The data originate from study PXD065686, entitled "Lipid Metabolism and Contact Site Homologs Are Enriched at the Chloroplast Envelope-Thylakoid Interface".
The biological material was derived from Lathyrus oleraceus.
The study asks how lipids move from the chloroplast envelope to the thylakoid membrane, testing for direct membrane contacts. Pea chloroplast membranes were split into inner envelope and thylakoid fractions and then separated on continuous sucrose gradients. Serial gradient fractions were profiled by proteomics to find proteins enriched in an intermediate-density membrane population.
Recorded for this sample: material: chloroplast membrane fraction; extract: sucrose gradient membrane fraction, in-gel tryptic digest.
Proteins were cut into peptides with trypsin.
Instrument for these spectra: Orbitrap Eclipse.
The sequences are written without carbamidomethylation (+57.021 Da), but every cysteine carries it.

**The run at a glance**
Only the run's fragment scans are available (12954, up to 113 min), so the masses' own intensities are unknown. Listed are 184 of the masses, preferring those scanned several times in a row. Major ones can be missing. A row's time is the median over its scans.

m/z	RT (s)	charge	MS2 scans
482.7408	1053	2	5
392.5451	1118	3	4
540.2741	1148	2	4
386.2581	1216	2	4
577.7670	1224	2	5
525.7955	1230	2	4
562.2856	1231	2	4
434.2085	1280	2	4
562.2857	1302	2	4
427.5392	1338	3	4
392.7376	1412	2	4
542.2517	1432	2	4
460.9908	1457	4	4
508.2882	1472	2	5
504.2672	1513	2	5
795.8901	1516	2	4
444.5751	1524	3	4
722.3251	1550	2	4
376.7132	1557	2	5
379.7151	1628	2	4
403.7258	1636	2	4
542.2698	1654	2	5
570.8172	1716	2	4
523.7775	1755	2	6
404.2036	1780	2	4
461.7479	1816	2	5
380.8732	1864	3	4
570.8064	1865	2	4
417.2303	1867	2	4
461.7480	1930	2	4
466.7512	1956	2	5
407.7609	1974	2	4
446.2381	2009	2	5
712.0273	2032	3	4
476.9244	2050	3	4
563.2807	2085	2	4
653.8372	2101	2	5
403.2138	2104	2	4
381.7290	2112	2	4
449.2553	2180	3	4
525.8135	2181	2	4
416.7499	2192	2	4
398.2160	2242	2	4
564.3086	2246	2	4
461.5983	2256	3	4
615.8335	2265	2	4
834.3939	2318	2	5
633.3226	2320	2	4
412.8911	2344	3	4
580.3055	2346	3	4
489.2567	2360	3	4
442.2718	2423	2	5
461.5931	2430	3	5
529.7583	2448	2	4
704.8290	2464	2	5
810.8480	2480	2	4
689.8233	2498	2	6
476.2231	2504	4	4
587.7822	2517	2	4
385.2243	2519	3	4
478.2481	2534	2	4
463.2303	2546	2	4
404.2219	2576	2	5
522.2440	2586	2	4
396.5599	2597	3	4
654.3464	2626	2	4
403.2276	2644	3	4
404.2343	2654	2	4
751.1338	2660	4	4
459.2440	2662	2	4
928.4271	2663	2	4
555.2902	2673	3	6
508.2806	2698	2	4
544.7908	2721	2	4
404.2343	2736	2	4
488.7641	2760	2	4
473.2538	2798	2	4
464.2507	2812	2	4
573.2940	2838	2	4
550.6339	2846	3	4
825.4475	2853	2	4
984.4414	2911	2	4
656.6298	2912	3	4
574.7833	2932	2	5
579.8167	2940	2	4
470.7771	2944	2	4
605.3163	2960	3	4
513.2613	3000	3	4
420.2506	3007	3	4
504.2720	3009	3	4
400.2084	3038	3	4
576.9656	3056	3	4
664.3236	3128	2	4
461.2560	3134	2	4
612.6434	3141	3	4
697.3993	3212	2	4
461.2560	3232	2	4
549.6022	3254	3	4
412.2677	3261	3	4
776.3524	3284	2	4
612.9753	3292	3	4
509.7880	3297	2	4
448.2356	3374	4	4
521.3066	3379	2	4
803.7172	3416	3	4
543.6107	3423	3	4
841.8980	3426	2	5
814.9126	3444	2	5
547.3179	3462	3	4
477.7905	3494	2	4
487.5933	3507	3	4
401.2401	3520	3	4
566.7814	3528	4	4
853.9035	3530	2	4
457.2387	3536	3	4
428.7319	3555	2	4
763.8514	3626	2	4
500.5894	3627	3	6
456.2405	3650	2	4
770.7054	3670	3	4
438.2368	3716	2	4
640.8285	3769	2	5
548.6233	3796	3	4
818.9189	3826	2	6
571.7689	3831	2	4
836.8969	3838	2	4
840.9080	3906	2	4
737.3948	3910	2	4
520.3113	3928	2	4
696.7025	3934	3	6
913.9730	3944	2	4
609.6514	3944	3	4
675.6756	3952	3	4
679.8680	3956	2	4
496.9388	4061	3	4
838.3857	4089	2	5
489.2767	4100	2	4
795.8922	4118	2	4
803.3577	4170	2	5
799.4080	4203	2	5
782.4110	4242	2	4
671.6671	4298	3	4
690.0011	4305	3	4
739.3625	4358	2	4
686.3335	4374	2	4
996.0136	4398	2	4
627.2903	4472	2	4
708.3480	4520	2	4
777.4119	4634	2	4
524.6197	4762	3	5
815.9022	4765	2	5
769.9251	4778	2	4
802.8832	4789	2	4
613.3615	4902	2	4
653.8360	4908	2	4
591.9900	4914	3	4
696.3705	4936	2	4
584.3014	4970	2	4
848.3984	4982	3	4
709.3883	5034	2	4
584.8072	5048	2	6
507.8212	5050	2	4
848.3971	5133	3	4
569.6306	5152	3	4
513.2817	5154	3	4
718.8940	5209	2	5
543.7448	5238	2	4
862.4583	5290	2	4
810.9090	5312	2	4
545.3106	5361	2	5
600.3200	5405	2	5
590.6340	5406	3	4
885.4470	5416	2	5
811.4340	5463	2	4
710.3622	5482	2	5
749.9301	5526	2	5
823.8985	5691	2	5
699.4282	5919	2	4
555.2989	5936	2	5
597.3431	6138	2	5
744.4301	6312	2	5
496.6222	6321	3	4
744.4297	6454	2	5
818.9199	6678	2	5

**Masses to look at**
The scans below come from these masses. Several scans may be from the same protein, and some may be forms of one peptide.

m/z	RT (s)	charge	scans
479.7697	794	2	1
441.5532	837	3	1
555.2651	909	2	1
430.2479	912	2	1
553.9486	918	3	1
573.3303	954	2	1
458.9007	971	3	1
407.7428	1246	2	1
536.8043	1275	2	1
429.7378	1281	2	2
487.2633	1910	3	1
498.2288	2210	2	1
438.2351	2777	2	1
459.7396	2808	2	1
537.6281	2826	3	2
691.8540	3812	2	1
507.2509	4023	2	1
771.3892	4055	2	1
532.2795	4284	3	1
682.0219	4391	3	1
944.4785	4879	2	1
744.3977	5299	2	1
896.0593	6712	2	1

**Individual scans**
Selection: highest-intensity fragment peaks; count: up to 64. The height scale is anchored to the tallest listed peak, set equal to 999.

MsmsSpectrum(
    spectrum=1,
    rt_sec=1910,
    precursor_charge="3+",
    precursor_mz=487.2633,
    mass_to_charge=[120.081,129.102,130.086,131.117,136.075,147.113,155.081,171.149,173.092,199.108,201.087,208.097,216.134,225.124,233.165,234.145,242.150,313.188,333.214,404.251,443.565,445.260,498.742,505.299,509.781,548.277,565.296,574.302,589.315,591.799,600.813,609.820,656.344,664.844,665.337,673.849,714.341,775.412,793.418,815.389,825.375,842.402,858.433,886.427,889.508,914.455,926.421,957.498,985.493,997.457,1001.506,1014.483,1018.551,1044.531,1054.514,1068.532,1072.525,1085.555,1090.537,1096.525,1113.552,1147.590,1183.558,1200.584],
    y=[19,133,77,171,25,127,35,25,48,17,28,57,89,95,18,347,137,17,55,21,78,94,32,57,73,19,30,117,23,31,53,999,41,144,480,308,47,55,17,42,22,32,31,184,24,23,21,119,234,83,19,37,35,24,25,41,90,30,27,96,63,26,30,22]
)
Marked peaks: 147.11 is y1 +K; 234.15 is y2 +S; 333.21 is y3 +V; 404.25 is y4 +A; 505.30 is y5 +T; 889.51 is y8 +LRD; 445.26 is y8(2+); 1018.55 is y9 +E; 509.78 is y9(2+); 1147.59 is y10 +E; 574.30 is y10(2+); 609.82 is y11(2+) +A; 673.85 is y12(2+) +Q; 242.15 is b2 +LQ; 313.19 is b3 +A; 129.10 is y1-H2O; 130.09 is y1-NH3; 216.13 is y2-H2O; 565.30 is y10-H2O(2+); 600.81 is y11-H2O(2+); 664.84 is y12-H2O(2+); 665.34 is y12-NH3(2+); 225.12 is b2-NH3; 155.08 is int. TA-H2O; 173.09 is int. TA; 201.09 is int. AE
Rank 1: LQAEELRDTAVSK
Estimated probability: 0.99
Could also be: none
Protein: SLH domain-containing protein (KIW84_012805, A0A9D5BIE7)

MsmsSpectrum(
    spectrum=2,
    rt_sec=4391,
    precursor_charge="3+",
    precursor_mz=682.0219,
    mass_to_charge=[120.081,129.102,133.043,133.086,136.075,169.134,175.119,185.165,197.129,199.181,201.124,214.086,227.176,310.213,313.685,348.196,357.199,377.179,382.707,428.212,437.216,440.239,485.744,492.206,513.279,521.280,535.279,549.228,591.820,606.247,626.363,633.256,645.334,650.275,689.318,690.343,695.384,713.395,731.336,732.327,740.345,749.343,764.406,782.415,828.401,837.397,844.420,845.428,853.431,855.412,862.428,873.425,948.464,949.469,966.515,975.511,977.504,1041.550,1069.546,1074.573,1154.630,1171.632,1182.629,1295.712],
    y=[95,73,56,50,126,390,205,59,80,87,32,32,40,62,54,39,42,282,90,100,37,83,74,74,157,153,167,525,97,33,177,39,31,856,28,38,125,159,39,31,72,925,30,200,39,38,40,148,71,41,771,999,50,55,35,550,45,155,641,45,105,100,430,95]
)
Marked peaks: 175.12 is y1 +R; 377.18 is y3 +SD; 492.21 is y4 +D; 549.23 is y5 +G; 650.28 is y6 +T; 749.34 is y7 +V; 862.43 is y8 +I; 975.51 is y9 +L; 1074.57 is y10 +V; 1171.63 is y11 +P; 513.28 is b4; 626.36 is b5 +I; 313.69 is b5(2+); 713.40 is b6 +S; 357.20 is b6(2+); 873.43 is b7 +C; 437.22 is b7(2+); 485.74 is b8(2+) +P; 1069.55 is b9 +V; 535.28 is b9(2+); 1182.63 is b10 +L; 591.82 is b10(2+); 1295.71 is b11 +I; 731.34 is y7-H2O; 844.42 is y8-H2O; 695.38 is b6-H2O; 348.20 is b6-H2O(2+); 855.41 is b7-H2O; 428.21 is b7-H2O(2+); 845.43 is a7; 1041.55 is a9; 1154.63 is a10; 169.13 is int. PV-CO; 197.13 is int. PV; 199.18 is int. LI-CO; 201.12 is int. IS; 227.18 is int. LI; 310.21 is int. PVL; 133.04 is C(cam) immonium
Rank 1: RLNEISCPVLIVTGDSDR
Estimated probability: 0.99
Could also be: none
Protein: AB hydrolase-1 domain-containing protein (KIW84_052192, A0A9D4WPN5)

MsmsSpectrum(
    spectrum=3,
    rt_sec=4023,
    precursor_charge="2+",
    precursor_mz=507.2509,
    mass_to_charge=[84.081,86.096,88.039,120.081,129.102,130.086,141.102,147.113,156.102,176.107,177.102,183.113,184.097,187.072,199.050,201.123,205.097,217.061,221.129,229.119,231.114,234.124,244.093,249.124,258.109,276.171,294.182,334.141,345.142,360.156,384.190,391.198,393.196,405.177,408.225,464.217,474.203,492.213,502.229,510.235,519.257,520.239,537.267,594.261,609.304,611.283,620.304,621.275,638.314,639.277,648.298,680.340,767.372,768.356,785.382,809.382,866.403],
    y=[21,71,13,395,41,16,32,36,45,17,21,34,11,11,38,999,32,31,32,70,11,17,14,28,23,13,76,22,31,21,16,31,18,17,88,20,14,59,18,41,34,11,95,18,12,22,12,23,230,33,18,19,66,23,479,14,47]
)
Marked peaks: 147.11 is y1 +K; 294.18 is y2 +F; 408.23 is y3 +N; 537.27 is y4 +E; 638.31 is y5 +T; 785.38 is y6 +F; 393.20 is y6(2+); 229.12 is b2 +DI; 129.10 is y1-H2O; 130.09 is y1-NH3; 276.17 is y2-H2O; 391.20 is y3-NH3; 519.26 is y4-H2O; 520.24 is y4-NH3; 620.30 is y5-H2O; 767.37 is y6-H2O; 768.36 is y6-NH3; 384.19 is y6-H2O(2+); 88.04 is a1; 201.12 is a2; 221.13 is int. FT-CO; 231.11 is int. FT-H2O; 244.09 is int. EN; 249.12 is int. FT; 345.14 is int. TEN; 492.21 is int. FTEN; 84.08 is K-NH3 immonium; 86.10 is L/I immonium; 120.08 is F immonium
Rank 1: DIFTENFK
Estimated probability: 0.99
Could also be: none
Protein: RRM domain-containing protein (KIW84_023984, A0A9D4YED9)

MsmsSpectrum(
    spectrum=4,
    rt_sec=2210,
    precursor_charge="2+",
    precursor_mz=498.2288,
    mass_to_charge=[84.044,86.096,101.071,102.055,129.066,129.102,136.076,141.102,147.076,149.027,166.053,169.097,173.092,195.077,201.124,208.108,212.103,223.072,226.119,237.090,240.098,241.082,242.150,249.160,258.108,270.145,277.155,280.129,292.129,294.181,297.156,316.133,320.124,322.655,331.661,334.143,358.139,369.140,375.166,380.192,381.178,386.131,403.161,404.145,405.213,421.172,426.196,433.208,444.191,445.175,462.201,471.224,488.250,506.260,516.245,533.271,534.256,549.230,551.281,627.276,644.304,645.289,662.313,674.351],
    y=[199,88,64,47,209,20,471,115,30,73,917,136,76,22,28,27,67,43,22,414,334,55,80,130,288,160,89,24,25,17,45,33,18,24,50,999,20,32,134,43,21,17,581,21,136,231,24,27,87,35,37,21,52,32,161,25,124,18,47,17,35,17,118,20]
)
Marked peaks: 166.05 is y1 +M[Oxidation]; 237.09 is y2 +A; 334.14 is y3 +P; 462.20 is y4 +Q; 258.11 is b2 +EQ; 421.17 is b3 +Y; 534.26 is b4 +L; 662.31 is b5 +Q; 173.09 is y2-CH4SO; 270.15 is y3-CH4SO; 316.13 is y3-H2O; 444.19 is y4-H2O; 445.18 is y4-NH3; 674.35 is y6-CH4SO; 240.10 is b2-H2O; 241.08 is b2-NH3; 403.16 is b3-H2O; 404.15 is b3-NH3; 516.25 is b4-H2O; 644.30 is b5-H2O; 645.29 is b5-NH3; 102.06 is a1; 506.26 is a4; 141.10 is int. PA-CO; 169.10 is int. PA; 226.12 is int. QP; 242.15 is int. LQ; 249.16 is int. YL-CO; 277.16 is int. YL; 292.13 is int. QY; 297.16 is int. QPA; 405.21 is int. QYL; 533.27 is int. QYLQ; 84.04 is E-H2O immonium; 86.10 is L/I immonium; 101.07 is Q immonium; 136.08 is Y immonium
Rank 1: EQYLQPAM[Oxidation]
Estimated probability: 0.99
Could also be: none
Protein: AB hydrolase-1 domain-containing protein (KIW84_052192, A0A9D4WPN5)

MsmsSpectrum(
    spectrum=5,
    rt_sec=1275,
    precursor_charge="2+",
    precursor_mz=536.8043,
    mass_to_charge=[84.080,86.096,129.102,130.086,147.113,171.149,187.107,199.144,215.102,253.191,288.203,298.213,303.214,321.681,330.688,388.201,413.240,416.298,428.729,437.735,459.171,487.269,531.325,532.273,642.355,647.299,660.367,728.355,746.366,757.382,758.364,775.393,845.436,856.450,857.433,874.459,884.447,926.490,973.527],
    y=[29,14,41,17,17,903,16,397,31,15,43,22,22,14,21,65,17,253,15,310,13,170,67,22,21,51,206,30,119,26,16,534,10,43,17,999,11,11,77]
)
Marked peaks: 147.11 is y1 +K; 303.21 is y2 +R; 416.30 is y3 +L; 531.33 is y4 +D; 660.37 is y5 +E; 330.69 is y5(2+); 775.39 is y6 +D; 388.20 is y6(2+); 874.46 is y7 +V; 437.74 is y7(2+); 973.53 is y8 +V; 487.27 is y8(2+); 199.14 is b2 +VV; 298.21 is b3 +V; 413.24 is b4 +D; 926.49 is b8; 129.10 is y1-H2O; 130.09 is y1-NH3; 642.36 is y5-H2O; 321.68 is y5-H2O(2+); 757.38 is y6-H2O; 758.36 is y6-NH3; 856.45 is y7-H2O; 857.43 is y7-NH3; 428.73 is y7-H2O(2+); 171.15 is a2; 187.11 is int. VD-CO; 215.10 is int. VD; 459.17 is int. VDED; 84.08 is K-NH3 immonium; 86.10 is L/I immonium
Rank 1: VVVDEDLRK
Estimated probability: 0.99
Could also be: none
Protein: SLH domain-containing protein (KIW84_012805, A0A9D5BIE7)

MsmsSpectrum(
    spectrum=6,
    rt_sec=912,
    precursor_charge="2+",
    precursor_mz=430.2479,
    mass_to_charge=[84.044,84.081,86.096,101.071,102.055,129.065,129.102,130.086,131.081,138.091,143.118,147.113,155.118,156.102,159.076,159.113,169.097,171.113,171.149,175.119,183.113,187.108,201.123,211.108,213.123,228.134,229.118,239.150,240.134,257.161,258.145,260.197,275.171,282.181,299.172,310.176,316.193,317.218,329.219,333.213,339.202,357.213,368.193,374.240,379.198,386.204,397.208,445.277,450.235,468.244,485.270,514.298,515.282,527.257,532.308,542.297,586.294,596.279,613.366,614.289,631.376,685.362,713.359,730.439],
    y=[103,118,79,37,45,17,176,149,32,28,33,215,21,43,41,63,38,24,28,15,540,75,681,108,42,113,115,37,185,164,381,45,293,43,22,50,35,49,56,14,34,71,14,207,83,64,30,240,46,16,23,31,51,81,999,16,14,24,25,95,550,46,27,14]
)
Marked peaks: 147.11 is y1 +K; 275.17 is y2 +Q; 374.24 is y3 +V; 445.28 is y4 +A; 532.31 is y5 +S; 631.38 is y6 +V; 316.19 is y6(2+); 730.44 is y7 +V; 229.12 is b2 +EV; 129.10 is y1-H2O; 130.09 is y1-NH3; 257.16 is y2-H2O; 258.15 is y2-NH3; 357.21 is y3-NH3; 514.30 is y5-H2O; 515.28 is y5-NH3; 613.37 is y6-H2O; 211.11 is b2-H2O; 310.18 is b3-H2O; 397.21 is b4-H2O; 468.24 is b5-H2O; 102.06 is a1; 201.12 is a2; 131.08 is int. SA-CO; 143.12 is int. AV-CO; 159.08 is int. SA; 159.11 is int. VS-CO; 169.10 is int. VS-H2O; 171.11 is int. AV; 187.11 is int. VS; 228.13 is int. VQ; 299.17 is int. AVQ; 386.20 is int. SAVQ; 84.04 is E-H2O immonium; 84.08 is K-NH3 immonium; 101.07 is Q immonium
Rank 1: EVVSAVQK
Estimated probability: 0.99
Could also be: none
Protein: Small ribosomal subunit protein uS5c (KIW84_072995, A0A9D4ZVY5)

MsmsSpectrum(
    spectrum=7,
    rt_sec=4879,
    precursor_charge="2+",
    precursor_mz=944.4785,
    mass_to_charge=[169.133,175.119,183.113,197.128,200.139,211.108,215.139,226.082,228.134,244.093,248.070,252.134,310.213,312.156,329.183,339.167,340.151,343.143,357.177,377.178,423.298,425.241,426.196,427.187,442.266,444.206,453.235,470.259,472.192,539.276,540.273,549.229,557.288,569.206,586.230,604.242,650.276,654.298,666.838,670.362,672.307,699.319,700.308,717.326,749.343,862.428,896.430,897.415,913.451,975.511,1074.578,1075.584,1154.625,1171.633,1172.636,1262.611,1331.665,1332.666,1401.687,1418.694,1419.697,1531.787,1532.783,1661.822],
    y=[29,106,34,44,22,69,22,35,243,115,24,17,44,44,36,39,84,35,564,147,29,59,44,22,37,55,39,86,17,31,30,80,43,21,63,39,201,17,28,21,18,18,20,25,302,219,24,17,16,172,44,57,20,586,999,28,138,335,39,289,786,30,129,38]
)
Compared with scan 2, this peptide measures about 156.10 Da lighter. Shared peaks include that scan's y3, y5, y6, y7, y8, y9, y10 and y11. Moved by the same mass: scan 2's b4 to 357.18 (b3 here), b5 to 470.26 (b4 here), b6 to 557.29 (b5 here), b7 to 717.33 (b6 here), b9 to 913.45 (b8 here).
Marked peaks: 175.12 is y1 +R; 377.18 is y3 +SD; 549.23 is y5 +GD; 650.28 is y6 +T; 749.34 is y7 +V; 862.43 is y8 +I; 975.51 is y9 +L; 1074.58 is y10 +V; 1171.63 is y11 +P; 1331.67 is y12 +C; 1418.69 is y13 +S; 1531.79 is y14 +I; 228.13 is b2 +LN; 357.18 is b3 +E; 470.26 is b4 +I; 557.29 is b5 +S; 717.33 is b6 +C; 913.45 is b8 +PV; 211.11 is b2-NH3; 339.17 is b3-H2O; 340.15 is b3-NH3; 453.24 is b4-NH3; 540.27 is b5-NH3; 699.32 is b6-H2O; 200.14 is a2; 329.18 is a3; 442.27 is a4; 169.13 is int. PV-CO; 197.13 is int. PV; 226.08 is int. NE-H2O; 244.09 is int. NE; 248.07 is int. SC; 310.21 is int. PVL; 423.30 is int. PVLI; 444.21 is int. NEIS; 1075.58 is y10 13C
Rank 1: LNEISCPVLIVTGDSDR
Estimated probability: 0.99
Could also be: none
Protein: AB hydrolase-1 domain-containing protein (KIW84_052192, A0A9D4WPN5)

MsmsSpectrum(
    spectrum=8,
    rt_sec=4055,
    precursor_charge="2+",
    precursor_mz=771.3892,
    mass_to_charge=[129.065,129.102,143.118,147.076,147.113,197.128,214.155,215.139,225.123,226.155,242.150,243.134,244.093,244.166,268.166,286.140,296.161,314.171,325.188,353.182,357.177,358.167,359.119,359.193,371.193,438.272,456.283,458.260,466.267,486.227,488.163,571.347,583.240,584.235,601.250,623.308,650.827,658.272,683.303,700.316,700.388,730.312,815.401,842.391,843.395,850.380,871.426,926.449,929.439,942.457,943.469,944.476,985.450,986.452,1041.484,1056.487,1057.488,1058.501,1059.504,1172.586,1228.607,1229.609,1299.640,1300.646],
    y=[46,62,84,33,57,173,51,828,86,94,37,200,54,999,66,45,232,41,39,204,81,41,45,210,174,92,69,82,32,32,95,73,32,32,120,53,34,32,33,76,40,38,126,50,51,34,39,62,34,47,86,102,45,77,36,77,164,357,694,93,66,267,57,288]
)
Marked peaks: 147.11 is y1 +K; 244.17 is y2 +P; 359.19 is y3 +D; 458.26 is y4 +V; 571.35 is y5 +L; 700.39 is y6 +E; 943.47 is y8 +QD; 1058.50 is y9 +D; 1228.61 is y11 +GI; 1299.64 is y12 +A; 243.13 is b2 +EI; 314.17 is b3 +A; 371.19 is b4 +G; 842.39 is b8; 129.10 is y1-H2O; 226.16 is y2-H2O; 926.45 is y8-NH3; 225.12 is b2-H2O; 296.16 is b3-H2O; 353.18 is b4-H2O; 466.27 is b5-H2O; 215.14 is a2; 129.07 is int. AG; 242.15 is int. IAG; 244.09 is int. DQ; 286.14 is int. GID; 357.18 is int. IDQ; 359.12 is int. DQD; 488.16 is int. DQDE; 843.40 is b8 13C; 944.48 is y8 13C
Rank 1: EIAGIDQDELVDPK
Estimated probability: 0.99
Could also be: none
Protein: AB hydrolase-1 domain-containing protein (KIW84_052192, A0A9D4WPN5)

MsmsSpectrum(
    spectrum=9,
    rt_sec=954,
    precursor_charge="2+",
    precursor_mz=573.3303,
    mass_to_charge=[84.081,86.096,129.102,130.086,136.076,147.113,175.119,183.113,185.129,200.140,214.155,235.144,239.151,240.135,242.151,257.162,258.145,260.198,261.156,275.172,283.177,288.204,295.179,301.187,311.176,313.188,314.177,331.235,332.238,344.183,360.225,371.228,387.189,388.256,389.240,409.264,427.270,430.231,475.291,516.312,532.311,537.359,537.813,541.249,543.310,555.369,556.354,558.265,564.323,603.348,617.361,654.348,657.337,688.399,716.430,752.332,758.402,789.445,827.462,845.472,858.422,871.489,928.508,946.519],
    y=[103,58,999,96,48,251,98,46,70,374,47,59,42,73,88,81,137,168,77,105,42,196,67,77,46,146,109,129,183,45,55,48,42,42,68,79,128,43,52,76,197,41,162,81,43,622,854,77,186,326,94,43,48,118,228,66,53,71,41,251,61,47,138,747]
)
Marked peaks: 147.11 is y1 +K; 275.17 is y2 +Q; 388.26 is y3 +I; 475.29 is y4 +S; 532.31 is y5 +G; 603.35 is y6 +A; 716.43 is y7 +L; 845.47 is y8 +E; 946.52 is y9 +T; 537.81 is y10(2+) +K; 200.14 is b2 +AK; 301.19 is b3 +T; 430.23 is b4 +E; 543.31 is b5 +L; 758.40 is b8 +AGS; 871.49 is b9 +I; 129.10 is y1-H2O; 130.09 is y1-NH3; 257.16 is y2-H2O; 258.15 is y2-NH3; 371.23 is y3-NH3; 827.46 is y8-H2O; 928.51 is y9-H2O; 183.11 is b2-NH3; 283.18 is b3-H2O; 654.35 is b7-NH3; 564.32 is precursor-H2O(2+); 185.13 is int. LA; 214.16 is int. IQ-CO; 242.15 is int. IQ; 344.18 is int. TEL; 84.08 is K-NH3 immonium; 86.10 is L/I immonium
Rank 1: AKTELAGSIQK
Estimated probability: 0.99
Could also be: none
Protein: Malate dehydrogenase (MDH, Q5JC56)

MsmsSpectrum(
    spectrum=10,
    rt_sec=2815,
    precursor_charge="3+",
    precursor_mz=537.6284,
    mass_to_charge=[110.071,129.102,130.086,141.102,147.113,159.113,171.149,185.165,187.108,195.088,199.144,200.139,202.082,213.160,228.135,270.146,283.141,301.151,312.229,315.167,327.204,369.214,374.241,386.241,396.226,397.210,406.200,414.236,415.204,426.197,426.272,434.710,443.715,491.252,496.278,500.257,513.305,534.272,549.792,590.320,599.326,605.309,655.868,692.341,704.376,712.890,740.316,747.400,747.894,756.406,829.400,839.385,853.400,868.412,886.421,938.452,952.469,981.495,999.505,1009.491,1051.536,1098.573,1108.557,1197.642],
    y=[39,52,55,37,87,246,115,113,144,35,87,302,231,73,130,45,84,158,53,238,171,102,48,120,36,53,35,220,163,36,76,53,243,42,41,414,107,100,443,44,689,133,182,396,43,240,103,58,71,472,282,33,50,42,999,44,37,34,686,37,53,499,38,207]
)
Marked peaks: 147.11 is y1 +K; 159.11 is y3(2+) +GI; 374.24 is y4 +G; 534.27 is y5 +C; 605.31 is y6 +A; 692.34 is y7 +S; 829.40 is y8 +H; 415.20 is y8(2+); 886.42 is y9 +G; 443.72 is y9(2+); 999.51 is y10 +I; 500.26 is y10(2+); 1098.57 is y11 +V; 549.79 is y11(2+); 1197.64 is y12 +V; 599.33 is y12(2+); 655.87 is y13(2+) +I; 712.89 is y14(2+) +N; 756.41 is y15(2+) +S; 187.11 is b2 +VS; 301.15 is b3 +N; 414.24 is b4 +I; 513.31 is b5 +V; 129.10 is y1-H2O; 130.09 is y1-NH3; 406.20 is y8-H2O(2+); 868.41 is y9-H2O; 434.71 is y9-H2O(2+); 981.50 is y10-H2O; 491.25 is y10-H2O(2+); 590.32 is y12-H2O(2+); 704.38 is y14-NH3(2+); 747.40 is y15-H2O(2+); 747.89 is y15-NH3(2+); 283.14 is b3-H2O; 396.23 is b4-H2O; 397.21 is b4-NH3; 496.28 is b5-NH3; 386.24 is a4; 171.15 is int. VV-CO; 185.17 is int. IV-CO; 195.09 is int. GH; 199.14 is int. VV; 200.14 is int. NI-CO; 202.08 is int. SN; 213.16 is int. IV; 228.14 is int. NI; 312.23 is int. IVV; 315.17 is int. SNI; 327.20 is int. NIV; 426.27 is int. NIVV; 110.07 is H immonium
Rank 1: VSNIVVIGHSACGGIK
Estimated probability: 0.99
Could also be: none
Protein: Carbonic anhydrase, chloroplastic (P17067)

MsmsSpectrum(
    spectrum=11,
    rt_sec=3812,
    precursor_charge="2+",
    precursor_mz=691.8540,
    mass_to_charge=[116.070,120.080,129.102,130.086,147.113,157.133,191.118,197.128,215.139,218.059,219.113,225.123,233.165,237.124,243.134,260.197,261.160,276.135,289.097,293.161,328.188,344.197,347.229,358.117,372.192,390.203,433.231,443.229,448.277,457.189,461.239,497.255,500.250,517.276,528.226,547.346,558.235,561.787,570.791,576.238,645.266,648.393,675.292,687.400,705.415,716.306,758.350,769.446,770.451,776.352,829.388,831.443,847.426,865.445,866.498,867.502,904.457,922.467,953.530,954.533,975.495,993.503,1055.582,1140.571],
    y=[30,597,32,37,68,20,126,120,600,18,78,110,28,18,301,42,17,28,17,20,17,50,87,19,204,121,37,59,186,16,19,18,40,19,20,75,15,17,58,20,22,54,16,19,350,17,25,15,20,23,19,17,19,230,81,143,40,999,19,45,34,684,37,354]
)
Marked peaks: 147.11 is y1 +K; 260.20 is y2 +I; 347.23 is y3 +S; 448.28 is y4 +T; 547.35 is y5 +V; 648.39 is y6 +T; 705.42 is y7 +G; 865.45 is y8 +C; 433.23 is y8(2+); 922.47 is y9 +G; 993.50 is y10 +A; 497.26 is y10(2+); 1140.57 is y11 +F; 570.79 is y11(2+); 243.13 is b2 +EL; 390.20 is b3 +F; 461.24 is b4 +A; 129.10 is y1-H2O; 130.09 is y1-NH3; 687.40 is y7-H2O; 847.43 is y8-H2O; 904.46 is y9-H2O; 975.50 is y10-H2O; 561.79 is y11-H2O(2+); 225.12 is b2-H2O; 372.19 is b3-H2O; 443.23 is b4-H2O; 500.25 is b5-H2O; 215.14 is a2; 191.12 is int. FA-CO; 218.06 is int. GC; 219.11 is int. FA; 233.17 is int. LF-CO; 261.16 is int. LF; 276.14 is int. FAG; 289.10 is int. AGC; 120.08 is F immonium
Rank 1: ELFAGCGTVTSIK
Estimated probability: 0.99
Could also be: none
Protein: RRM domain-containing protein (KIW84_023984, A0A9D4YED9)

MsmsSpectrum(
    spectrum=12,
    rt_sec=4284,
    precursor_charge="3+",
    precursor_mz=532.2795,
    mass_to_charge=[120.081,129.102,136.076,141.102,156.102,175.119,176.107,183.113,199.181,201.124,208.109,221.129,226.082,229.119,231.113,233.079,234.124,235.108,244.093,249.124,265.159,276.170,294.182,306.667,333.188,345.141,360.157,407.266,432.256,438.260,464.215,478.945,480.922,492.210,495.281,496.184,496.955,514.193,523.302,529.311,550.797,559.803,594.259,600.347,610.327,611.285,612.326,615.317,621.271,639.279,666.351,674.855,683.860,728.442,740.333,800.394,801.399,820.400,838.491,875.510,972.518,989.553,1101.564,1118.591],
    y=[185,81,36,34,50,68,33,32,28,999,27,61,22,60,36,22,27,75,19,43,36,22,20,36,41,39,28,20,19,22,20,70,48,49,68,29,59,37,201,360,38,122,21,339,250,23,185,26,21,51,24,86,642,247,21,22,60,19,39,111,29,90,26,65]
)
Relative to scan 3, the neutral mass is about 581.33 Da heavier. Recurring here: scan 3's b2. Shifted by that mass, divided by the ion's charge: scan 3's y1 to 728.44 (y7 here), y2 to 875.51 (y8 here), y3 to 989.55 (y9 here), y4 to 1118.59 (y10 here), y6(2+) to 683.86 (y12(2+) here).
Marked peaks: 175.12 is y1 +R; 333.19 is y3 +SA; 432.26 is y4 +V; 529.31 is y5 +P; 265.16 is y5(2+); 600.35 is y6 +A; 728.44 is y7 +K; 875.51 is y8 +F; 438.26 is y8(2+); 989.55 is y9 +N; 495.28 is y9(2+); 1118.59 is y10 +E; 559.80 is y10(2+); 610.33 is y11(2+) +T; 683.86 is y12(2+) +F; 229.12 is b2 +DI; 1101.56 is y10-NH3; 550.80 is y10-H2O(2+); 674.86 is y12-H2O(2+); 201.12 is a2; 221.13 is int. FT-CO; 226.08 is int. EN-H2O; 231.11 is int. FT-H2O; 244.09 is int. EN; 249.12 is int. FT; 276.17 is int. FK; 345.14 is int. TEN; 492.21 is int. FTEN; 120.08 is F immonium
Rank 1: DIFTENFKAPVSAR
Estimated probability: 0.99
Could also be: none
Protein: RRM domain-containing protein (KIW84_023984, A0A9D4YED9)

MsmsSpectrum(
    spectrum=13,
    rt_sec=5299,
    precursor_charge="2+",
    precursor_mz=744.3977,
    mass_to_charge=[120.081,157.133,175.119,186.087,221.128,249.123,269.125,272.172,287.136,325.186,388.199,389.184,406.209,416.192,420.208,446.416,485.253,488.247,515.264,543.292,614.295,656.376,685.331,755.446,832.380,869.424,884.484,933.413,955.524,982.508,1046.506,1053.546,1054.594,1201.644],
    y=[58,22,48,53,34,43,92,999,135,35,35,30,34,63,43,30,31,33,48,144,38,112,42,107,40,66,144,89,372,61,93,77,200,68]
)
Marked peaks: 175.12 is y1 +R; 272.17 is y2 +P; 543.29 is y5 +GVD; 656.38 is y6 +L; 755.45 is y7 +V; 884.48 is y8 +E; 955.52 is y9 +A; 1054.59 is y10 +V; 1201.64 is y11 +F; 186.09 is b2 +AN; 287.14 is b3 +T; 269.13 is b3-H2O; 416.19 is b4-H2O; 515.26 is b5-H2O; 221.13 is int. TF-CO; 249.12 is int. TF; 120.08 is F immonium
Rank 1: ANTFVAEVLGVDPR
Estimated probability: 0.99
Could also be: none
Protein: Malate dehydrogenase (MDH, Q5JC56)

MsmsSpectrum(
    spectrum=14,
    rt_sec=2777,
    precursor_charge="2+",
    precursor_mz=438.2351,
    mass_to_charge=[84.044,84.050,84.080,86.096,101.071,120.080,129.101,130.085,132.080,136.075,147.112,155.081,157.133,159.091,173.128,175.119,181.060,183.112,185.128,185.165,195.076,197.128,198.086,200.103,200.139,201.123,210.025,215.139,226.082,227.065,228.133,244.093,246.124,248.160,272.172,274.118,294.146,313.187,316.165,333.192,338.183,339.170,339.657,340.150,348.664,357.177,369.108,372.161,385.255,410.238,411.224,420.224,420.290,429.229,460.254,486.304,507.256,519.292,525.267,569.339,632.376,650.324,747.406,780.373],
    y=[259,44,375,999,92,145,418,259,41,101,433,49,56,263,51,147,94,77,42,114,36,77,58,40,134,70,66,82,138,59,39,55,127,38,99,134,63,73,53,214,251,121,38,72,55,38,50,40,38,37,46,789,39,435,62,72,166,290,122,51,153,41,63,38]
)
Marked peaks: 147.11 is y1 +K; 333.19 is y2 +W; 420.22 is y3 +S; 519.29 is y4 +V; 632.38 is y5 +L; 747.41 is y6 +D; 244.09 is b2 +QD; 357.18 is b3 +L; 129.10 is y1-H2O; 130.09 is y1-NH3; 316.17 is y2-NH3; 226.08 is b2-H2O; 227.07 is b2-NH3; 339.17 is b3-H2O; 340.15 is b3-NH3; 525.27 is b5-H2O; 101.07 is a1; 429.23 is precursor-H2O(2+); 246.12 is int. SW-CO; 274.12 is int. SW; 84.04 is Q-NH3 immonium; 84.08 is K-NH3 immonium; 86.10 is L/I immonium; 159.09 is W immonium
Rank 1: QDLVSWK
Estimated probability: 0.99
Could also be: none
Protein: SLH domain-containing protein (KIW84_012805, A0A9D5BIE7)

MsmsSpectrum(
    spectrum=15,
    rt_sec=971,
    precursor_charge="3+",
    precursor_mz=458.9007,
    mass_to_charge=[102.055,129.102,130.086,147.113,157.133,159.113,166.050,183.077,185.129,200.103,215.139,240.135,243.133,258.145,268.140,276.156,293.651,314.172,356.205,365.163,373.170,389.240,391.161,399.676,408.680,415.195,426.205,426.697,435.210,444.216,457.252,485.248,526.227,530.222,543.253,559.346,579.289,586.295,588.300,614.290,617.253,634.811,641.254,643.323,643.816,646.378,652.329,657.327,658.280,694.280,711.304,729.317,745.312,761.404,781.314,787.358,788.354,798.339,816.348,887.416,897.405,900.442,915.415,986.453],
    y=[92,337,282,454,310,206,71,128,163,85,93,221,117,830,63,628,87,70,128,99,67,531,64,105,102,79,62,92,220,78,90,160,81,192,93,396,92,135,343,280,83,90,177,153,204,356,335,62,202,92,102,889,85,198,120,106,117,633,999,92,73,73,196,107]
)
Marked peaks: 147.11 is y1 +K; 276.16 is y2 +E; 389.24 is y3 +L; 559.35 is y5 +VA; 646.38 is y6 +S; 761.40 is y7 +D; 588.30 is y10(2+) +REE; 652.33 is y11(2+) +Q; 200.10 is b2 +AQ; 356.21 is b3 +R; 485.25 is b4 +E; 614.29 is b5 +E; 729.32 is b6 +D; 365.16 is b6(2+); 816.35 is b7 +S; 408.68 is b7(2+); 915.42 is b8 +V; 986.45 is b9 +A; 129.10 is y1-H2O; 130.09 is y1-NH3; 258.15 is y2-H2O; 579.29 is y10-H2O(2+); 643.32 is y11-H2O(2+); 643.82 is y11-NH3(2+); 183.08 is b2-NH3; 711.30 is b6-H2O; 798.34 is b7-H2O; 399.68 is b7-H2O(2+); 897.41 is b8-H2O; 457.25 is a4; 586.30 is a5; 788.35 is a7; 157.13 is int. AL-CO; 185.13 is int. AL; 215.14 is int. LE-CO; 243.13 is int. LE; 314.17 is int. ALE; 373.17 is int. DSVA; 415.20 is int. REE; 530.22 is int. REED; 543.25 is int. QREE; 102.06 is E immonium
Rank 1: AQREEDSVALEK
Estimated probability: 0.99
Could also be: none
Protein: SLH domain-containing protein (KIW84_012805, A0A9D5BIE7)

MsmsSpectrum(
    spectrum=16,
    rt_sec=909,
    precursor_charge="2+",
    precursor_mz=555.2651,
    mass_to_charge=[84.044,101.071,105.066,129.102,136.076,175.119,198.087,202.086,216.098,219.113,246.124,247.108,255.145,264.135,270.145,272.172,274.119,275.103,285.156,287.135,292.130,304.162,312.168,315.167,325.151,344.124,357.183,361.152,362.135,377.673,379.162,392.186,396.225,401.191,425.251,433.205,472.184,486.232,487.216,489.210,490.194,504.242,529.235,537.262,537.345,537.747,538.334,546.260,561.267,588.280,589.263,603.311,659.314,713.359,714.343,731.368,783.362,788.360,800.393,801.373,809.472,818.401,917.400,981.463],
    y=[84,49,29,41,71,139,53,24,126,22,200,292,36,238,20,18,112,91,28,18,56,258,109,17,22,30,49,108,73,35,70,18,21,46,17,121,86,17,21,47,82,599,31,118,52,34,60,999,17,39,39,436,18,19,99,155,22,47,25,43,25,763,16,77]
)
Marked peaks: 175.12 is y1 +R; 304.16 is y2 +E; 433.21 is y3 +E; 504.24 is y4 +A; 603.31 is y5 +V; 731.37 is y6 +Q; 818.40 is y7 +S; 981.46 is y8 +Y; 292.13 is b2 +QY; 379.16 is b3 +S; 287.14 is y2-NH3; 486.23 is y4-H2O; 487.22 is y4-NH3; 713.36 is y6-H2O; 714.34 is y6-NH3; 357.18 is y6-H2O(2+); 800.39 is y7-H2O; 801.37 is y7-NH3; 401.19 is y7-NH3(2+); 274.12 is b2-H2O; 275.10 is b2-NH3; 361.15 is b3-H2O; 362.14 is b3-NH3; 489.21 is b4-H2O; 490.19 is b4-NH3; 588.28 is b5-H2O; 589.26 is b5-NH3; 659.31 is b6-H2O; 788.36 is b7-H2O; 917.40 is b8-H2O; 101.07 is a1; 264.14 is a2; 546.26 is precursor-H2O(2+); 198.09 is int. SQ-H2O; 216.10 is int. SQ; 315.17 is int. SQV; 84.04 is E-H2O immonium; 136.08 is Y immonium
Rank 1: QYSQVAEER
Estimated probability: 0.99
Could also be: none
Protein: Small ribosomal subunit protein uS5c (KIW84_072995, A0A9D4ZVY5)

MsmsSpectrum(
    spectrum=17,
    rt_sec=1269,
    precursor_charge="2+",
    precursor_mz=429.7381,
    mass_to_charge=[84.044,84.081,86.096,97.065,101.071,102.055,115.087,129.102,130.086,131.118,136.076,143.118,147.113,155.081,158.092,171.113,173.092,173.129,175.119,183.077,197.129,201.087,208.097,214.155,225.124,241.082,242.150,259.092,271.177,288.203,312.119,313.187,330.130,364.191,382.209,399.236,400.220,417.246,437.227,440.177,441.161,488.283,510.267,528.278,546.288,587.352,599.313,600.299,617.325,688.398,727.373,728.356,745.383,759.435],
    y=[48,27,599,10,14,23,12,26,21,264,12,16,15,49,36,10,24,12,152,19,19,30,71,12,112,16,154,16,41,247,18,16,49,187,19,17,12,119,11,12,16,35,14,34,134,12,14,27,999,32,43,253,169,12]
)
Relative to scan 1, the neutral mass is about 601.31 Da lighter. Shared peaks include that scan's b2 and b3. Moved by the same mass: scan 1's y8 to 288.20 (y2 here), y9 to 417.25 (y3 here), y10 to 546.29 (y4 here).
Marked peaks: 175.12 is y1 +R; 288.20 is y2 +L; 417.25 is y3 +E; 546.29 is y4 +E; 617.33 is y5 +A; 745.38 is y6 +Q; 242.15 is b2 +LQ; 313.19 is b3 +A; 158.09 is y1-NH3; 271.18 is y2-NH3; 399.24 is y3-H2O; 400.22 is y3-NH3; 528.28 is y4-H2O; 599.31 is y5-H2O; 600.30 is y5-NH3; 727.37 is y6-H2O; 728.36 is y6-NH3; 364.19 is y6-H2O(2+); 225.12 is b2-NH3; 214.16 is a2; 173.09 is int. AE-CO; 183.08 is int. AE-H2O; 201.09 is int. AE; 241.08 is int. EE-H2O; 259.09 is int. EE; 312.12 is int. AEE-H2O; 330.13 is int. AEE; 84.04 is E-H2O immonium; 86.10 is L/I immonium; 101.07 is Q immonium; 102.06 is E immonium
Rank 1: LQAEELR
Estimated probability: 0.99
Could also be: none
Protein: SLH domain-containing protein (KIW84_012805, A0A9D5BIE7)

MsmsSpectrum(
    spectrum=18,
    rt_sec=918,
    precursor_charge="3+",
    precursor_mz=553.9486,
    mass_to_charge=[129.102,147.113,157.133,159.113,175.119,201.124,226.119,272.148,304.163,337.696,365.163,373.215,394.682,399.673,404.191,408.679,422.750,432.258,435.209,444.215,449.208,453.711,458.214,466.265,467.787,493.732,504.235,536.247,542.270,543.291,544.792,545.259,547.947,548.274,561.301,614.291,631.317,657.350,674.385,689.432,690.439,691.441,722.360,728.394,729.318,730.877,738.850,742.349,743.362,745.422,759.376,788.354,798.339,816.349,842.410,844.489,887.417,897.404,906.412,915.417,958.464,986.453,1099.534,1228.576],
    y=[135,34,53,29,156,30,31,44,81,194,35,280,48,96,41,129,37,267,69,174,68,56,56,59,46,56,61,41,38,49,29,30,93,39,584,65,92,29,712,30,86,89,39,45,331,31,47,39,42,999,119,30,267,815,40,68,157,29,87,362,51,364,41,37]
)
Relative to scan 15, this peptide measures about 285.14 Da heavier. Shared peaks include that scan's b5, b6, b6(2+), b7, b7(2+), b8 and b9. Moved by the same mass, divided by the ion's charge: that scan's y1 to 432.26 (y3 here), y2 to 561.30 (y4 here), y3 to 674.39 (y5 here), y5 to 844.49 (y7 here), y10(2+) to 730.88 (y12(2+) here).
Marked peaks: 175.12 is y1 +R; 304.16 is y2 +E; 432.26 is y3 +K; 561.30 is y4 +E; 674.39 is y5 +L; 337.70 is y5(2+); 745.42 is y6 +A; 373.22 is y6(2+); 844.49 is y7 +V; 422.75 is y7(2+); 466.27 is y8(2+) +S; 730.88 is y12(2+); 614.29 is b5; 729.32 is b6 +D; 365.16 is b6(2+); 816.35 is b7 +S; 408.68 is b7(2+); 915.42 is b8 +V; 458.21 is b8(2+); 986.45 is b9 +A; 493.73 is b9(2+); 1099.53 is b10 +L; 1228.58 is b11 +E; 743.36 is b13(2+) +KE; 543.29 is y4-H2O; 272.15 is y4-H2O(2+); 728.39 is y6-NH3; 722.36 is y12-NH3(2+); 798.34 is b7-H2O; 399.67 is b7-H2O(2+); 897.40 is b8-H2O; 449.21 is b8-H2O(2+); 788.35 is a7; 958.46 is a9; 547.95 is precursor-H2O(3+); 548.27 is precursor-NH3(3+)
Rank 1: AQREEDSVALEKER
Estimated probability: 0.99
Could also be: none
Protein: SLH domain-containing protein (KIW84_012805, A0A9D5BIE7)

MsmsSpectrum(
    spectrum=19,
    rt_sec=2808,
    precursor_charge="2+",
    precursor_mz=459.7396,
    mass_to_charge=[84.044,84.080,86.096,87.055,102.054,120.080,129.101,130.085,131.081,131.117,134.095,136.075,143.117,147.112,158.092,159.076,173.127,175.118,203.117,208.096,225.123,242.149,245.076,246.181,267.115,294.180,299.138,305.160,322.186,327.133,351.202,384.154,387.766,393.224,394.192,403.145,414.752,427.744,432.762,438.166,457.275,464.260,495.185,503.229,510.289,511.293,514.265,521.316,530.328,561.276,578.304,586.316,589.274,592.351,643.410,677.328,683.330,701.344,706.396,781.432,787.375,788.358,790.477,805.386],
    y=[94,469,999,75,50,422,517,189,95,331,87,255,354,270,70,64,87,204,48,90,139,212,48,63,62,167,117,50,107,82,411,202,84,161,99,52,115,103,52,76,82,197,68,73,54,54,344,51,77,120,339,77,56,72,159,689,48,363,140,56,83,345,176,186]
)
Marked peaks: 147.11 is y1 +K; 294.18 is y2 +F; 351.20 is y3 +G; 514.27 is y4 +Y; 677.33 is y5 +Y; 805.39 is y6 +Q; 242.15 is b2 +LQ; 129.10 is y1-H2O; 130.09 is y1-NH3; 788.36 is y6-NH3; 225.12 is b2-NH3; 299.14 is int. YY-CO; 327.13 is int. YY; 384.15 is int. YYG; 84.04 is Q-NH3 immonium; 84.08 is K-NH3 immonium; 86.10 is L/I immonium; 120.08 is F immonium; 136.08 is Y immonium
Rank 1: LQYYGFK
Estimated probability: 0.99
Could also be: none
Protein: Preprotein translocase subunit scy2 (KIW84_032227, A0A9D5AWC1)

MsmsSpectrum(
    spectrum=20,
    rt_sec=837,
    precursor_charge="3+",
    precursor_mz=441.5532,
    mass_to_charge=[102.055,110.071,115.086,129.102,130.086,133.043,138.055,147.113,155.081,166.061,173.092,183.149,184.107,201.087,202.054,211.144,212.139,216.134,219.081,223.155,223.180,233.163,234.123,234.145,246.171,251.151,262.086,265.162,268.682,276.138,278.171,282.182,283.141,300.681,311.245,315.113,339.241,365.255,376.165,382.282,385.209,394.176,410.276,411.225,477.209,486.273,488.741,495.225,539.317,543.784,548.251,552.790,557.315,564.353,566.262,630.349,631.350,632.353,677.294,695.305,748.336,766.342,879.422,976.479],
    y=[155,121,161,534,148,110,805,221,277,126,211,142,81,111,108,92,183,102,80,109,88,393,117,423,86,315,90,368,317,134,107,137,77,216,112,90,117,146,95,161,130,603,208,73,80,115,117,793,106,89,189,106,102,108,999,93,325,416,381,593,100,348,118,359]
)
Marked peaks: 147.11 is y1 +K; 234.15 is y2 +S; 394.18 is y3 +C; 495.23 is y4 +T; 566.26 is y5 +A; 695.31 is y6 +E; 766.34 is y7 +A; 879.42 is y8 +L; 976.48 is y9 +P; 488.74 is y9(2+); 552.79 is y10(2+) +K; 219.08 is b2 +AM[Oxidation]; 557.32 is b5 +KPL; 129.10 is y1-H2O; 130.09 is y1-NH3; 216.13 is y2-H2O; 376.17 is y3-H2O; 477.21 is y4-H2O; 548.25 is y5-H2O; 677.29 is y6-H2O; 748.34 is y7-H2O; 543.78 is y10-H2O(2+); 155.08 is b2-CH4SO; 564.35 is b6-CH4SO; 173.09 is int. AT; 183.15 is int. PL-CO; 201.09 is int. AE; 211.14 is int. PL; 262.09 is int. TC; 276.14 is int. M[Oxidation]K; 282.18 is int. PLA; 339.24 is int. KPL; 385.21 is int. LAEA; 410.28 is int. KPLA; 411.23 is int. PLAE; 486.27 is int. M[Oxidation]KPL; 102.06 is E immonium; 133.04 is C(cam) immonium
Rank 1: AM[Oxidation]KPLAEATCSK
Estimated probability: 0.99
Could also be: none
Protein: AB hydrolase-1 domain-containing protein (KIW84_052192, A0A9D4WPN5)

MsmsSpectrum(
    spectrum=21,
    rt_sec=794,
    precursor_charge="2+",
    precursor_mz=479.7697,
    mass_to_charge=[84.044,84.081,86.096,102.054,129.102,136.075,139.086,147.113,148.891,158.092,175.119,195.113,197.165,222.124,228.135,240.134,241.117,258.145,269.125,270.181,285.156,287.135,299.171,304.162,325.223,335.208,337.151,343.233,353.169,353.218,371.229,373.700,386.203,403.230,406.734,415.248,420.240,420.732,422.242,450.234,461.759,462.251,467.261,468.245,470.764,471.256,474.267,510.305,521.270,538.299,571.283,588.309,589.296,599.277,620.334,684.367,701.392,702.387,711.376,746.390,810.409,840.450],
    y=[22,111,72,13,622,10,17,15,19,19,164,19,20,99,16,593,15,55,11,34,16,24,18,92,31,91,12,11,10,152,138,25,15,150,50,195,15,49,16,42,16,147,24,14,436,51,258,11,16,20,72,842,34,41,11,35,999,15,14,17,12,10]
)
Marked peaks: 175.12 is y1 +R; 304.16 is y2 +E; 403.23 is y3 +V; 474.27 is y4 +A; 588.31 is y5 +N; 701.39 is y6 +I; 415.25 is y7(2+) +K; 258.15 is b2 +EK; 371.23 is b3 +I; 158.09 is y1-NH3; 287.14 is y2-NH3; 386.20 is y3-NH3; 571.28 is y5-NH3; 684.37 is y6-NH3; 406.73 is y7-NH3(2+); 240.13 is b2-H2O; 241.12 is b2-NH3; 353.22 is b3-H2O; 467.26 is b4-H2O; 468.25 is b4-NH3; 538.30 is b5-H2O; 102.05 is a1; 343.23 is a3; 470.76 is precursor-H2O(2+); 471.26 is precursor-NH3(2+); 228.14 is int. IN; 285.16 is int. NAV; 299.17 is int. INA; 84.04 is E-H2O immonium; 84.08 is K-NH3 immonium; 86.10 is L/I immonium
Rank 1: EKINAVER
Estimated probability: 0.99
Could also be: none
Protein: SLH domain-containing protein (KIW84_012805, A0A9D5BIE7)

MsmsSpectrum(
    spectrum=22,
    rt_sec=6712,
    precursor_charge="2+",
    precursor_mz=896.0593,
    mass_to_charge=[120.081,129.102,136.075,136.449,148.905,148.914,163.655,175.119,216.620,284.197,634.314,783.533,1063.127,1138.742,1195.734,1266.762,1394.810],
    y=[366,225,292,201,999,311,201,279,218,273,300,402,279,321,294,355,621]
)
Marked peaks: 783.53 is y7; 1138.74 is y11; 1195.73 is y12 +G; 1266.76 is y13 +A; 1394.81 is y15 +GA; 284.20 is b3 +VAI; 129.10 is y1-H2O
Rank 1: VAILGAAGGIGQPLSLLLK
Estimated probability: 0.90
Could also be: none
Protein: Malate dehydrogenase (MDH, Q5JC56)

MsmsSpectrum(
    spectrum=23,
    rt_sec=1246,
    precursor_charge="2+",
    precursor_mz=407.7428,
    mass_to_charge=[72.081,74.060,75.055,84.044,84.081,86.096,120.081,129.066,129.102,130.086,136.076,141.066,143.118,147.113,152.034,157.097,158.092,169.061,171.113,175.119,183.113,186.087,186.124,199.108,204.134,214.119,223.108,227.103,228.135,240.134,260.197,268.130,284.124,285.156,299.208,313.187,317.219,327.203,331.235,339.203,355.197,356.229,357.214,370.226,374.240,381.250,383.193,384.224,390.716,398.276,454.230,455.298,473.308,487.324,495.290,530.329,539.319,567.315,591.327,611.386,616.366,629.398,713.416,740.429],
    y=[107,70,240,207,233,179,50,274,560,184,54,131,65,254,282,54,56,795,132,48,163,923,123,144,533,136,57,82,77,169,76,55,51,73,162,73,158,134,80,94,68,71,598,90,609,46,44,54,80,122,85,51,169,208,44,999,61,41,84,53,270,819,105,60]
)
Marked peaks: 147.11 is y1 +K; 204.13 is y2 +G; 317.22 is y3 +L; 374.24 is y4 +G; 473.31 is y5 +V; 530.33 is y6 +G; 629.40 is y7 +V; 186.09 is b2 +GQ; 285.16 is b3 +V; 129.10 is y1-H2O; 130.09 is y1-NH3; 186.12 is y2-H2O; 299.21 is y3-H2O; 356.23 is y4-H2O; 357.21 is y4-NH3; 740.43 is y8-NH3; 169.06 is b2-NH3; 268.13 is b3-NH3; 158.09 is a2; 143.12 is int. GL-CO; 157.10 is int. VG; 171.11 is int. GL; 214.12 is int. GVG; 228.14 is int. QV; 313.19 is int. VGVG; 327.20 is int. GVGL; 384.22 is int. QVGV; 72.08 is V immonium; 84.04 is Q-NH3 immonium; 84.08 is K-NH3 immonium; 86.10 is L/I immonium
Rank 1: GQVGVGLGK
Estimated probability: 0.99
Could also be: none
Protein: Small ribosomal subunit protein uS5c (KIW84_072995, A0A9D4ZVY5)
Likely interfering peptide: TPEGVALK/2 at m/z 407.74, with 199.11 is b2; 260.20 is y2; 331.24 is y3; 487.32 is y5; 616.37 is y6; 713.42 is y7

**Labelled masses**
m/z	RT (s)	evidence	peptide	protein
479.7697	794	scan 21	EKINAVER	SLH domain-containing protein (A0A9D5BIE7)
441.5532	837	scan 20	AM[Oxidation]KPLAEATCSK	AB hydrolase-1 domain-containing protein (A0A9D4WPN5)
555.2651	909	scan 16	QYSQVAEER	Small ribosomal subunit protein uS5c (A0A9D4ZVY5)
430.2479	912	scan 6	EVVSAVQK	Small ribosomal subunit protein uS5c (A0A9D4ZVY5)
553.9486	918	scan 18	AQREEDSVALEKER	SLH domain-containing protein (A0A9D5BIE7)
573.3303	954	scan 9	AKTELAGSIQK	MDH
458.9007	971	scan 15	AQREEDSVALEK	SLH domain-containing protein (A0A9D5BIE7)
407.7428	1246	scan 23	GQVGVGLGK	Small ribosomal subunit protein uS5c (A0A9D4ZVY5)
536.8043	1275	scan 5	VVVDEDLRK	SLH domain-containing protein (A0A9D5BIE7)
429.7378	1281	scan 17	LQAEELR	SLH domain-containing protein (A0A9D5BIE7)
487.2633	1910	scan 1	LQAEELRDTAVSK	SLH domain-containing protein (A0A9D5BIE7)
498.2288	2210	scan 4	EQYLQPAM[Oxidation]	AB hydrolase-1 domain-containing protein (A0A9D4WPN5)
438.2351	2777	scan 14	QDLVSWK	SLH domain-containing protein (A0A9D5BIE7)
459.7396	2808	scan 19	LQYYGFK	Preprotein translocase subunit scy2 (A0A9D5AWC1)
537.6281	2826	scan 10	VSNIVVIGHSACGGIK	Carbonic anhydrase, chloroplastic (P17067)
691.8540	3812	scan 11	ELFAGCGTVTSIK	RRM domain-containing protein (A0A9D4YED9)
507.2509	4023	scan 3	DIFTENFK	RRM domain-containing protein (A0A9D4YED9)
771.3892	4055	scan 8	EIAGIDQDELVDPK	AB hydrolase-1 domain-containing protein (A0A9D4WPN5)
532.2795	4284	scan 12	DIFTENFKAPVSAR	RRM domain-containing protein (A0A9D4YED9)
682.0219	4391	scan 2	RLNEISCPVLIVTGDSDR	AB hydrolase-1 domain-containing protein (A0A9D4WPN5)
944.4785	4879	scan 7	LNEISCPVLIVTGDSDR	AB hydrolase-1 domain-containing protein (A0A9D4WPN5)
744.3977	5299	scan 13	ANTFVAEVLGVDPR	MDH
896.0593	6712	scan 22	VAILGAAGGIGQPLSLLLK	MDH

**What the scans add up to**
- Scans 1, 5, 14, 15, 17, 18 and 21: 7 peptides of SLH domain-containing protein (KIW84_012805, A0A9D5BIE7). These scans cover residues 578-584, 710-717, 731-744, 845-853 and 924-936 of its 983 residues.
- Scans 2, 4, 7, 8 and 20: 5 peptides of AB hydrolase-1 domain-containing protein (KIW84_052192, A0A9D4WPN5). These scans cover residues 73-86, 141-152, 384-401 and 455-462 of its 462 residues.
- Scans 3, 11 and 12: 3 peptides of RRM domain-containing protein (KIW84_023984, A0A9D4YED9). These scans cover residues 105-117 and 202-215 of its 305 residues.
- Scans 6, 16 and 23: 3 peptides of Small ribosomal subunit protein uS5c (KIW84_072995, A0A9D4ZVY5). These scans cover residues 191-199, 202-209 and 297-305 of its 314 residues.
- Scans 9, 13 and 22: 3 peptides of Malate dehydrogenase (MDH, Q5JC56). These scans cover residues 47-65, 197-210 and 339-349 of its 356 residues.